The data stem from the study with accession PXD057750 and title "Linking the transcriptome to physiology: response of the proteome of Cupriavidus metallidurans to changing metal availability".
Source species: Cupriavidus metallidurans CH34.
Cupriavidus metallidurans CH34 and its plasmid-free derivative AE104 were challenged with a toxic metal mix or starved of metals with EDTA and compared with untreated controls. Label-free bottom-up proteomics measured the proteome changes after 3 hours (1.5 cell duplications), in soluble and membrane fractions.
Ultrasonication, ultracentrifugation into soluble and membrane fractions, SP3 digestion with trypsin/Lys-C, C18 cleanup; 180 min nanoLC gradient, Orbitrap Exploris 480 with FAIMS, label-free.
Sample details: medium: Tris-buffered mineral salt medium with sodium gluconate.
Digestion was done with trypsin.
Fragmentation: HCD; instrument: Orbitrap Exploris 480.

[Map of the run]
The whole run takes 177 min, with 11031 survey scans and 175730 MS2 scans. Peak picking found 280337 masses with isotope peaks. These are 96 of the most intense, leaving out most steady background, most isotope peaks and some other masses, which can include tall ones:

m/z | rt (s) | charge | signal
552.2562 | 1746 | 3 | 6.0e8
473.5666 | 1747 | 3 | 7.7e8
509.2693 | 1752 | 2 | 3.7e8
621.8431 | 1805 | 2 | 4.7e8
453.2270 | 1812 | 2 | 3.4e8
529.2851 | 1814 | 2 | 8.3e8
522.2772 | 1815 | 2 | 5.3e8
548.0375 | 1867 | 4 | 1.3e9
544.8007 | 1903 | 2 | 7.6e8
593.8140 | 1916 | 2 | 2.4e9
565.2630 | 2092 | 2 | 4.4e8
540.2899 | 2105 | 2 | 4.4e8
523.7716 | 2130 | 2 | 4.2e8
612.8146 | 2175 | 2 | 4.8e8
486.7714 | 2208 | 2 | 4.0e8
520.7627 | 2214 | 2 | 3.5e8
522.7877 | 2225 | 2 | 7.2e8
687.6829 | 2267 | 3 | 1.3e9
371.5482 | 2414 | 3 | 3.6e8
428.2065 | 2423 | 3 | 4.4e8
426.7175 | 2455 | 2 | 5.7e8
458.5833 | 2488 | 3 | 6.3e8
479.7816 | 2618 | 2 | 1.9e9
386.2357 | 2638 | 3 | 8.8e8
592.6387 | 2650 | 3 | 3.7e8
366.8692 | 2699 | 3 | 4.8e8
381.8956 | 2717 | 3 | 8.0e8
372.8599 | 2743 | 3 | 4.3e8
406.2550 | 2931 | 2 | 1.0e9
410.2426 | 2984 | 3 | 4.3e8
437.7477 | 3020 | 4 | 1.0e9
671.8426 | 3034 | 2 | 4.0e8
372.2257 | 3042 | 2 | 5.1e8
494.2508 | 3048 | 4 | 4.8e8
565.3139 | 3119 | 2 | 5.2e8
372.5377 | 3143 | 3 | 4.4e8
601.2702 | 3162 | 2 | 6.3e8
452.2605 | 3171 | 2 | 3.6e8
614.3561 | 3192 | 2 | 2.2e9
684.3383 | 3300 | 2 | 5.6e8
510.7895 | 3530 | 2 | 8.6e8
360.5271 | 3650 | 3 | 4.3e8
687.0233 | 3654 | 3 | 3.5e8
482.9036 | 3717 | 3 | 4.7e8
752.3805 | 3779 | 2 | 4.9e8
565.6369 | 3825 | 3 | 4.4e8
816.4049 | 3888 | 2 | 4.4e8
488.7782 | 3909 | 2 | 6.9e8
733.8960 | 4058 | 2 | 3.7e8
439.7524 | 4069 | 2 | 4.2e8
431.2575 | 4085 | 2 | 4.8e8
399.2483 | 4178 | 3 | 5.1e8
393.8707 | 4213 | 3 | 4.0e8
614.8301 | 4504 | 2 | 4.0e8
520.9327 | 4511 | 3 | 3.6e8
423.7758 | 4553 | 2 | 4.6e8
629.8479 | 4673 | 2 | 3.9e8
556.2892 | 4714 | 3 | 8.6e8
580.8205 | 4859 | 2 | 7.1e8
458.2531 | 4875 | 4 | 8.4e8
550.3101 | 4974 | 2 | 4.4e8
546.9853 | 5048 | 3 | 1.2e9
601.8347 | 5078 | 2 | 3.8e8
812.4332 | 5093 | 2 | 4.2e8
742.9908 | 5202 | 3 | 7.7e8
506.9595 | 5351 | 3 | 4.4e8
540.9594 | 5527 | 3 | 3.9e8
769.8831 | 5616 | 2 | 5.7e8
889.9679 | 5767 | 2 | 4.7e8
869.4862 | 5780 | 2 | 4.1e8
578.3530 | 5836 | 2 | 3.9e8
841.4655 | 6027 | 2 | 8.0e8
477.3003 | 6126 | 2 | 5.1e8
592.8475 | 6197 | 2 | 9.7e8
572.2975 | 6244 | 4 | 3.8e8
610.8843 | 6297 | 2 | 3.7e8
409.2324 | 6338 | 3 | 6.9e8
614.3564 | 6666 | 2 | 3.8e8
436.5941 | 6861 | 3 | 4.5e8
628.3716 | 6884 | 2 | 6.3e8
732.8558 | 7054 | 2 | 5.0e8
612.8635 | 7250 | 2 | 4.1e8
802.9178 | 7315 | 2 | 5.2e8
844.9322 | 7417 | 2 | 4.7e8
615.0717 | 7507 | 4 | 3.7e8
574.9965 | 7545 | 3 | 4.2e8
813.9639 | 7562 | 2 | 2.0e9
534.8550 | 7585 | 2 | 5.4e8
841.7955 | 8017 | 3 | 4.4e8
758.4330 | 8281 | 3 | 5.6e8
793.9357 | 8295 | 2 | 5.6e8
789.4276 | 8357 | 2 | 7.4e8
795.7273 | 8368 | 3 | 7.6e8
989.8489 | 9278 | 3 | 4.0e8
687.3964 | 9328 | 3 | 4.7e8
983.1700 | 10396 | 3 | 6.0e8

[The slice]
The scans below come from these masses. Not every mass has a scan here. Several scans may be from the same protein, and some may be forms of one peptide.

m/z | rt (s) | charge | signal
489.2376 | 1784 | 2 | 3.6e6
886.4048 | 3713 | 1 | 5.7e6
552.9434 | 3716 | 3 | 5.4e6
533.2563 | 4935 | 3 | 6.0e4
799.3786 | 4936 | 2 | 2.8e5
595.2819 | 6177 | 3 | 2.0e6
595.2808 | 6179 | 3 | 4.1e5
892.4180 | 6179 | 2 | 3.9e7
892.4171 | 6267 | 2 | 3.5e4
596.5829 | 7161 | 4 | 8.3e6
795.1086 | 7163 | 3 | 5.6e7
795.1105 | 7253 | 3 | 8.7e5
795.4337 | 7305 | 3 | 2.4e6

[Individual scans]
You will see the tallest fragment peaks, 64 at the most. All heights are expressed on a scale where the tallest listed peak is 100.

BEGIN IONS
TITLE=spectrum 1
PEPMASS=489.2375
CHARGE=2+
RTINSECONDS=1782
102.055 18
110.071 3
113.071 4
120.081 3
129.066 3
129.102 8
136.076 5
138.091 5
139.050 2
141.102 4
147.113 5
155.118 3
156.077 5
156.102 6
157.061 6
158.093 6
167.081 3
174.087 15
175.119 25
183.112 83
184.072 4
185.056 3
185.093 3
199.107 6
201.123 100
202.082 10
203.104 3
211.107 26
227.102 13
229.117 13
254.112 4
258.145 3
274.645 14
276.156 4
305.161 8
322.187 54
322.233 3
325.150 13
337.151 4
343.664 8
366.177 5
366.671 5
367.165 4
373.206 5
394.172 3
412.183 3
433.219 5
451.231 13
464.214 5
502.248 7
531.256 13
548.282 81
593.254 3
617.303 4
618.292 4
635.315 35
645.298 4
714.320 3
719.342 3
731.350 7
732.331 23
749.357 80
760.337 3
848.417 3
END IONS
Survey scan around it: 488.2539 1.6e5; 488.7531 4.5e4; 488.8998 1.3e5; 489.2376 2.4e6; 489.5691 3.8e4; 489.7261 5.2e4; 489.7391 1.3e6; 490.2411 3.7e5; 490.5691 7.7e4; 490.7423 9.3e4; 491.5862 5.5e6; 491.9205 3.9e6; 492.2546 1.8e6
What each peak is: 175.12 (y1 +R) | 322.19 (y2 +F) | 451.23 (y3 +E) | 548.28 (y4 +P) | 274.65 (y4²⁺) | 635.32 (y5 +S) | 749.36 (y6 +N) | 229.12 (b2 +EV) | 158.09 (y1-NH3) | 305.16 (y2-NH3) | 433.22 (y3-H2O) | 531.26 (y4-NH3) | 617.30 (y5-H2O) | 618.29 (y5-NH3) | 731.35 (y6-H2O) | 732.33 (y6-NH3) | 366.18 (y6-H2O²⁺) | 366.67 (y6-NH3²⁺) | 211.11 (b2-H2O) | 325.15 (b3-H2O) | 412.18 (b4-H2O) | 102.06 (a1) | 201.12 (a2) | 167.08 (SP-H2O internal) | 174.09 (NS-CO internal) | 184.07 (NS-H2O internal) | 185.09 (SP internal) | 199.11 (PE-CO internal) | 202.08 (NS internal) | 227.10 (PE internal) | 120.08 (imm. F)
Peptide call: EVNSPEFR (confidence 0.99)
Source protein: Prolyl 4-hydroxylase alpha subunit Fe(2+) 2OG dioxygenase domain-containing protein (Rmet_2547, Q1LKA2)

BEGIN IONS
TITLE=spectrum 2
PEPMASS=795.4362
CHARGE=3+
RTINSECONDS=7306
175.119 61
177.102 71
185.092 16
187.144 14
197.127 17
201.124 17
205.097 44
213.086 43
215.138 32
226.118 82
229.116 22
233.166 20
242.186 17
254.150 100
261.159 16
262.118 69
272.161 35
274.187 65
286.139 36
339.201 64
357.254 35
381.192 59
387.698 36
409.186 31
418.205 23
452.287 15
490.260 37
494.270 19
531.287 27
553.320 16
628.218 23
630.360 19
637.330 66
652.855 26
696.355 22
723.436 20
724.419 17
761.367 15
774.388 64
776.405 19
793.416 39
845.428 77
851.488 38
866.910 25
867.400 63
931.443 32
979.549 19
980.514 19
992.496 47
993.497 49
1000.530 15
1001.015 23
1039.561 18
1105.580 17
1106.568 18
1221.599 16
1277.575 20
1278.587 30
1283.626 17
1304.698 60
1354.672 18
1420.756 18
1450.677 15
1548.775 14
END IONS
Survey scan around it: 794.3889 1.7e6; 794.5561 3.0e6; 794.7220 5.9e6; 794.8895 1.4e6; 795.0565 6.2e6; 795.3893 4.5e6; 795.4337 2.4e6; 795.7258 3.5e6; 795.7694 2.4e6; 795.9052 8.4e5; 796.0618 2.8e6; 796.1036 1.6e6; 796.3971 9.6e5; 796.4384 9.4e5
What each peak is: 175.12 (y1 +R) | 553.32 (y4 +HQI) | 723.44 (y6 +GL) | 851.49 (y8 +GA) | 979.55 (y9 +Q) | 1304.70 (y12 +PDL) | 652.86 (y12²⁺) | 774.39 (y14²⁺ +QD) | 1000.53 (y18²⁺) | 215.14 (b2 +IT) | 272.16 (b3 +G) | 724.42 (b7) | 1105.58 (b21²⁺) | 197.13 (b2-H2O) | 254.15 (b3-H2O) | 187.14 (a2) | 696.36 (PQ[+0.9840]LLQD internal)
Peptide call: ITGIPQ[+0.9840]LLQDPDLQGAGLHQIR (confidence 0.75) or ITGIPQLLQ[+0.9840]DPDLQGAGLHQIR (confidence 0.15)
Source protein: Prolyl 4-hydroxylase alpha subunit Fe(2+) 2OG dioxygenase domain-containing protein (Rmet_2547, Q1LKA2)

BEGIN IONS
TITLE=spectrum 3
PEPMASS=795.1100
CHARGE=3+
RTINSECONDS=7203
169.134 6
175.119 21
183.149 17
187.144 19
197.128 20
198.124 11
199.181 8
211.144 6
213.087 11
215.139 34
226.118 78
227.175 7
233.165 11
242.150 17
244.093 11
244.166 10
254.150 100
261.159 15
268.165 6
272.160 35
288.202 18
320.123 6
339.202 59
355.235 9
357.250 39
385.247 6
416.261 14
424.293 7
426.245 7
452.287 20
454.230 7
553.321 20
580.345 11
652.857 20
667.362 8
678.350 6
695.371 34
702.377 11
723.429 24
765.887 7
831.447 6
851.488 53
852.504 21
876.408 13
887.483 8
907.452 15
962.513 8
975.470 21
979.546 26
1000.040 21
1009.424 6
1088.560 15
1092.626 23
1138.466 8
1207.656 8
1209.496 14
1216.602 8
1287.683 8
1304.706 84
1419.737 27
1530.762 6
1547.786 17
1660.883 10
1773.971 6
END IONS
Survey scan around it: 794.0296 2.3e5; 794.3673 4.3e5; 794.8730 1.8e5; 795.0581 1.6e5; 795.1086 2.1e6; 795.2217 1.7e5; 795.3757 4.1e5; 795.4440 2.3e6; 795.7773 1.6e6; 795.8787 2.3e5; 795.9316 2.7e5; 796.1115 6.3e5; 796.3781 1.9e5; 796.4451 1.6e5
What each peak is: 175.12 (y1 +R) | 288.20 (y2 +I) | 416.26 (y3 +Q) | 553.32 (y4 +H) | 851.49 (y8) | 426.25 (y8²⁺) | 979.55 (y9 +Q) | 1092.63 (y10 +L) | 1207.66 (y11 +D) | 1304.71 (y12 +P) | 652.86 (y12²⁺) | 1419.74 (y13 +D) | 1547.79 (y14 +Q) | 1773.97 (y16 +LL) | 887.48 (y16²⁺) | 1000.04 (y18²⁺ +PQ) | 215.14 (b2 +IT) | 272.16 (b3 +G) | 385.25 (b4 +I) | 1660.88 (b16) | 962.51 (y9-NH3) | 1287.68 (y12-NH3) | 1530.76 (y14-NH3) | 765.89 (y14-NH3²⁺) | 197.13 (b2-H2O) | 254.15 (b3-H2O) | 187.14 (a2) | 244.17 (a3) | 357.25 (a4) | 183.15 (IP-CO internal) | 198.12 (PQ-CO internal) | 199.18 (LL-CO internal) | 211.14 (IP internal) | 213.09 (DP internal) | 226.12 (PQ internal) | 227.18 (LL internal) | 242.15 (QL internal) | 244.09 (QD internal) | 268.17 (GIP internal) | 339.20 (IPQ internal) | 355.24 (QLL internal) | 452.29 (IPQL internal) | 454.23 (LQDP internal) | 580.35 (PQLLQ internal) | 695.37 (PQLLQD internal)
Peptide call: ITGIPQLLQDPDLQGAGLHQIR (confidence 0.99)
Source protein: Prolyl 4-hydroxylase alpha subunit Fe(2+) 2OG dioxygenase domain-containing protein (Rmet_2547, Q1LKA2)

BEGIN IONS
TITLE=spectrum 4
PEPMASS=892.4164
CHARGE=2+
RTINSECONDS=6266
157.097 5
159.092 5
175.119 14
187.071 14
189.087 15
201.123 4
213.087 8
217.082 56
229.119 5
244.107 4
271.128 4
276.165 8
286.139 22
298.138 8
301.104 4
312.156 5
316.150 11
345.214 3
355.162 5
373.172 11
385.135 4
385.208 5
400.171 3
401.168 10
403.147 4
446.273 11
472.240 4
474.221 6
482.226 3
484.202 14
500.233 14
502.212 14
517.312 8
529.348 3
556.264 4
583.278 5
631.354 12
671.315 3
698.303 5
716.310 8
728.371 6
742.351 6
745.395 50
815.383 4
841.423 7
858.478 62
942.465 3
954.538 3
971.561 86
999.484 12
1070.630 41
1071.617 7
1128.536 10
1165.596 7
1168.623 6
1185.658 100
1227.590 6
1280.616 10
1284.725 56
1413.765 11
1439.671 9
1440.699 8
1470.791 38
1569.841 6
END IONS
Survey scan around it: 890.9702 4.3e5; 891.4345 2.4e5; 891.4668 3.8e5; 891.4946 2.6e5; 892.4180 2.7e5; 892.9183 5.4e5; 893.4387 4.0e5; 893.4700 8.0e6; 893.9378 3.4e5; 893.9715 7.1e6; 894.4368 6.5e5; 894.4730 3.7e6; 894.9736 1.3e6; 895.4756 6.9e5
What each peak is: 175.12 (y1 +R) | 671.32 (y5) | 742.35 (y6 +A) | 841.42 (y7 +V) | 942.47 (y8 +T) | 999.48 (y9 +G) | 1128.54 (y10 +E) | 1227.59 (y11 +V) | 1439.67 (y13 +PD) | 244.11 (b2 +WG) | 556.26 (y10-NH3²⁺) | 159.09 (imm. W)
Peptide call: WGTPDVEGTVAGEFYR (confidence 0.90)
Source protein: Prolyl 4-hydroxylase alpha subunit Fe(2+) 2OG dioxygenase domain-containing protein (Rmet_2547, Q1LKA2)

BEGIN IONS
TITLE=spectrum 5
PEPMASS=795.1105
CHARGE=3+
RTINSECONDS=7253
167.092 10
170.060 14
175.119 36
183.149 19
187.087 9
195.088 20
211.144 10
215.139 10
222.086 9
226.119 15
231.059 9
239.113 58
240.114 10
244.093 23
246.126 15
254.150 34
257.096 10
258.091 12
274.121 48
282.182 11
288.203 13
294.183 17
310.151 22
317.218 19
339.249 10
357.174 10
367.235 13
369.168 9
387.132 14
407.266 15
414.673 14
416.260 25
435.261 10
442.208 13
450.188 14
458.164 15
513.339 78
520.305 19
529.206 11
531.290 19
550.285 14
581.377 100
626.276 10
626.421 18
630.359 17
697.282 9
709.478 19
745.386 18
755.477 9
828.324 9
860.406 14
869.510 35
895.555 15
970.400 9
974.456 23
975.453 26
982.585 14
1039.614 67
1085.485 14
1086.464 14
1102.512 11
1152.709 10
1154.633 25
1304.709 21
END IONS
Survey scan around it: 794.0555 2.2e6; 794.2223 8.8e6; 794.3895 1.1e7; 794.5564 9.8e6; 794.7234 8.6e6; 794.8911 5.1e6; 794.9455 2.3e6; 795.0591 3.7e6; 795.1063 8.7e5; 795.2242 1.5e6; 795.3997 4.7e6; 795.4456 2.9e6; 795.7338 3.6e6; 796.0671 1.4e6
Same precursor as scan 3. Recurring here: that scan's b2, y1, y2, y3 and y12.
What each peak is: 175.12 (y1 +R) | 288.20 (y2 +I) | 416.26 (y3 +Q) | 1304.71 (y12) | 215.14 (b2 +IT) | 254.15 (b3-H2O) | 367.24 (b4-H2O)
Peptide call: ITGIPQLLQDPDLQGAGLHQIR (confidence 0.60)
Source protein: Prolyl 4-hydroxylase alpha subunit Fe(2+) 2OG dioxygenase domain-containing protein (Rmet_2547, Q1LKA2), if the peptide is right
Further peaks fit a co-eluting peptide: IC[+57.0215]PAPC[+57.0215]EAAC[+57.0215]TLGINELPVGIK (3+, m/z 795.07): 274.12 (b2) | 317.22 (y3) | 442.21 (b4) | 513.34 (y5) | 626.42 (y6) | 869.51 (y8) | 1039.61 (y10)

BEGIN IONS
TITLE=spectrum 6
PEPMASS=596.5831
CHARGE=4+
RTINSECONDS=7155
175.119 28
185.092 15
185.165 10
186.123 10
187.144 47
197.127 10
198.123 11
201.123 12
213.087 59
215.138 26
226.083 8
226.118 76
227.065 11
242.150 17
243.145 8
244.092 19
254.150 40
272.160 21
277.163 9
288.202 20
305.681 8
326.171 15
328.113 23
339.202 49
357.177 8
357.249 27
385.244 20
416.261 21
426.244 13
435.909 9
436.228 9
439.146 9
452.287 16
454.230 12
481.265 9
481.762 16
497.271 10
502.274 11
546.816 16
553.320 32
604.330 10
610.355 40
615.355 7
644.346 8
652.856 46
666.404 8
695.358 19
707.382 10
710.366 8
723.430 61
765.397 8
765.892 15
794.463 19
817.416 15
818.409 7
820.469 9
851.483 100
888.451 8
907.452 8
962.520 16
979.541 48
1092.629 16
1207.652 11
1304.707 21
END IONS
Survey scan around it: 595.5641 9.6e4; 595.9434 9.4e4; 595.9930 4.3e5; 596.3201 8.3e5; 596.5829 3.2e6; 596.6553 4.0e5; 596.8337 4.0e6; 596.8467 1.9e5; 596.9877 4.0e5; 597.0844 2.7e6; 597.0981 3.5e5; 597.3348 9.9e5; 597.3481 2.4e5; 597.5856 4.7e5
The same neutral mass as scan 3, at another charge. Recurring here: that scan's y4, y8, y8²⁺, y9, y10, y11, y12 and y12²⁺.
What each peak is: 175.12 (y1 +R) | 288.20 (y2 +I) | 416.26 (y3 +Q) | 553.32 (y4 +H) | 277.16 (y4²⁺) | 666.40 (y5 +L) | 794.46 (y7 +AG) | 851.48 (y8 +G) | 426.24 (y8²⁺) | 979.54 (y9 +Q) | 1092.63 (y10 +L) | 546.82 (y10²⁺) | 1207.65 (y11 +D) | 604.33 (y11²⁺) | 1304.71 (y12 +P) | 652.86 (y12²⁺) | 710.37 (y13²⁺ +D) | 215.14 (b2 +IT) | 272.16 (b3 +G) | 385.24 (b4 +I) | 610.36 (b6 +PQ) | 962.52 (y9-NH3) | 481.76 (y9-NH3²⁺) | 644.35 (y12-NH3²⁺) | 765.40 (y14-H2O²⁺) | 765.89 (y14-NH3²⁺) | 197.13 (b2-H2O) | 254.15 (b3-H2O) | 187.14 (a2) | 357.25 (a4) | 185.09 (DP-CO internal) | 198.12 (PQ-CO internal) | 213.09 (DP internal) | 226.12 (PQ internal) | 242.15 (QL internal) | 244.09 (QD internal) | 326.17 (PDL internal) | 328.11 (DPD internal) | 339.20 (IPQ internal) | 357.18 (LQD internal) | 436.23 (GLHQ internal) | 452.29 (IPQL internal) | 454.23 (LQDP internal)
Peptide call: ITGIPQLLQDPDLQGAGLHQIR (confidence 0.99)
Source protein: Prolyl 4-hydroxylase alpha subunit Fe(2+) 2OG dioxygenase domain-containing protein (Rmet_2547, Q1LKA2)

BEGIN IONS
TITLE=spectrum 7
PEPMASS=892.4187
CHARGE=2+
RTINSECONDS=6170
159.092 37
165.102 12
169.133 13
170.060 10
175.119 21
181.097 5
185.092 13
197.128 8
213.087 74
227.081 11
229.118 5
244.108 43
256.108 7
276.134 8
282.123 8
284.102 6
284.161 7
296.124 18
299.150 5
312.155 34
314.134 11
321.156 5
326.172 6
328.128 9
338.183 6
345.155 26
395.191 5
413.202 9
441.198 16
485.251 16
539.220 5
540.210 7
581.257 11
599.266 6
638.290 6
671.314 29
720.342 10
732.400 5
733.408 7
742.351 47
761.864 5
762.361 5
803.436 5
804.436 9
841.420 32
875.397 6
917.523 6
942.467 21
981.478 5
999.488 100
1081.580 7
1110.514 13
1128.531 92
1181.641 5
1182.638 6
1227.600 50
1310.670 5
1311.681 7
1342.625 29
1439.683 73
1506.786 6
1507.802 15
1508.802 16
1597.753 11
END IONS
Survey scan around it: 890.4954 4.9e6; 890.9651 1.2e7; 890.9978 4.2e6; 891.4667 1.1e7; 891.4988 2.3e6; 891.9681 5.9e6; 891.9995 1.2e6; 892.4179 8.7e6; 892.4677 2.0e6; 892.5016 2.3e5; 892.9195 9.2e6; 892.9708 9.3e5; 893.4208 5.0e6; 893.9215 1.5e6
The same precursor as scan 4, but 2 min earlier. The peaks in common include that scan's y5, y6, y7, y8, y9, y10, y11 and y13.
What each peak is: 175.12 (y1 +R) | 338.18 (y2 +Y) | 485.25 (y3 +F) | 671.31 (y5 +GE) | 742.35 (y6 +A) | 841.42 (y7 +V) | 942.47 (y8 +T) | 999.49 (y9 +G) | 1128.53 (y10 +E) | 1227.60 (y11 +V) | 1342.63 (y12 +D) | 1439.68 (y13 +P) | 720.34 (y13²⁺) | 1597.75 (y15 +GT) | 244.11 (b2 +WG) | 345.16 (b3 +T) | 321.16 (y2-NH3) | 981.48 (y9-H2O) | 1110.51 (y10-H2O) | 761.86 (y14-H2O²⁺) | 762.36 (y14-NH3²⁺) | 539.22 (b5-H2O) | 638.29 (b6-H2O) | 185.09 (PD-CO internal) | 213.09 (PD internal) | 229.12 (VE internal) | 296.12 (TPD-H2O internal) | 312.16 (PDV internal) | 314.13 (TPD internal) | 413.20 (TPDV internal) | 441.20 (PDVE internal) | 599.27 (PDVEGT internal) | 159.09 (imm. W)
Peptide call: WGTPDVEGTVAGEFYR (confidence 0.99)
Source protein: Prolyl 4-hydroxylase alpha subunit Fe(2+) 2OG dioxygenase domain-containing protein (Rmet_2547, Q1LKA2)

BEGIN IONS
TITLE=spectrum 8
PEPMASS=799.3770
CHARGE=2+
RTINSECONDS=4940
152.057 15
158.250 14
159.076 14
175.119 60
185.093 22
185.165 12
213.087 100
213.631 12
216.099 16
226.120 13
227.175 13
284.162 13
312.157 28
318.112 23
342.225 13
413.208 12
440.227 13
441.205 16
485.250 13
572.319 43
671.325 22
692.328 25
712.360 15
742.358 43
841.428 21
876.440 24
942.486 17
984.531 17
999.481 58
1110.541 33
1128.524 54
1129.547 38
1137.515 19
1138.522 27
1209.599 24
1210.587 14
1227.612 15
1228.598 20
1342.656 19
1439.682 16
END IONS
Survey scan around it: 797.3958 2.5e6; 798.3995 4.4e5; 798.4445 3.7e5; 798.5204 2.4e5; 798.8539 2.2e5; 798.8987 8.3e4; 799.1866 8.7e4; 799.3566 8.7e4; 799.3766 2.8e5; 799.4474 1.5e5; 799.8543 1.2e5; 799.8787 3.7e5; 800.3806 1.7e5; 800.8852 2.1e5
Against scan 4, this peptide measures about 186.08 Da lighter. Recurring here: scan 4's y5, y6, y7, y8, y9, y10, y11 and y13.
What each peak is: 175.12 (y1 +R) | 485.25 (y3 +FY) | 671.33 (y5 +GE) | 742.36 (y6 +A) | 841.43 (y7 +V) | 942.49 (y8 +T) | 999.48 (y9 +G) | 1128.52 (y10 +E) | 1227.61 (y11 +V) | 1439.68 (y13 +PD) | 159.08 (b2 +GT) | 1110.54 (y10-H2O) | 1209.60 (y11-H2O) | 1210.59 (y11-NH3) | 185.09 (PD-CO internal) | 213.09 (PD internal) | 312.16 (PDV internal)
Peptide call: GTPDVEGTVAGEFYR (confidence 0.99)
Source protein: Prolyl 4-hydroxylase alpha subunit Fe(2+) 2OG dioxygenase domain-containing protein (Rmet_2547, Q1LKA2)

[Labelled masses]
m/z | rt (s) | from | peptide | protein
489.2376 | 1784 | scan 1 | EVNSPEFR | Prolyl 4-hydroxylase alpha subunit Fe(2+) 2OG dioxygenase domain-containing protein (Q1LKA2)
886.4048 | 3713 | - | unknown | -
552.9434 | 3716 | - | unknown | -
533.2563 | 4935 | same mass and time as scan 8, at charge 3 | GTPDVEGTVAGEFYR | Prolyl 4-hydroxylase alpha subunit Fe(2+) 2OG dioxygenase domain-containing protein (Q1LKA2)
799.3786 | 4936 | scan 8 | GTPDVEGTVAGEFYR | Prolyl 4-hydroxylase alpha subunit Fe(2+) 2OG dioxygenase domain-containing protein (Q1LKA2)
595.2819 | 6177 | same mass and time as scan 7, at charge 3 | WGTPDVEGTVAGEFYR | Prolyl 4-hydroxylase alpha subunit Fe(2+) 2OG dioxygenase domain-containing protein (Q1LKA2)
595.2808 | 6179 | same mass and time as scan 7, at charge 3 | WGTPDVEGTVAGEFYR | Prolyl 4-hydroxylase alpha subunit Fe(2+) 2OG dioxygenase domain-containing protein (Q1LKA2)
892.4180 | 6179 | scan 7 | WGTPDVEGTVAGEFYR | Prolyl 4-hydroxylase alpha subunit Fe(2+) 2OG dioxygenase domain-containing protein (Q1LKA2)
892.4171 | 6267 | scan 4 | WGTPDVEGTVAGEFYR | Prolyl 4-hydroxylase alpha subunit Fe(2+) 2OG dioxygenase domain-containing protein (Q1LKA2)
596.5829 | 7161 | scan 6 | ITGIPQLLQDPDLQGAGLHQIR | Prolyl 4-hydroxylase alpha subunit Fe(2+) 2OG dioxygenase domain-containing protein (Q1LKA2)
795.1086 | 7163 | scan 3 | ITGIPQLLQDPDLQGAGLHQIR | Prolyl 4-hydroxylase alpha subunit Fe(2+) 2OG dioxygenase domain-containing protein (Q1LKA2)
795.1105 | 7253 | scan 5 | ITGIPQLLQDPDLQGAGLHQIR (uncertain) | Prolyl 4-hydroxylase alpha subunit Fe(2+) 2OG dioxygenase domain-containing protein (Q1LKA2), if the peptide is right
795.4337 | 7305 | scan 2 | ITGIPQ[+0.9840]LLQDPDLQGAGLHQIR (site uncertain) | Prolyl 4-hydroxylase alpha subunit Fe(2+) 2OG dioxygenase domain-containing protein (Q1LKA2)

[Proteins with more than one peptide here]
- Scans 1, 2, 3, 4, 6, 7 and 8: 4 peptides of Prolyl 4-hydroxylase alpha subunit Fe(2+) 2OG dioxygenase domain-containing protein (Rmet_2547, Q1LKA2). These scans cover residues 83-106 and 112-133 of its 277 residues. Scan 5 may belong here too.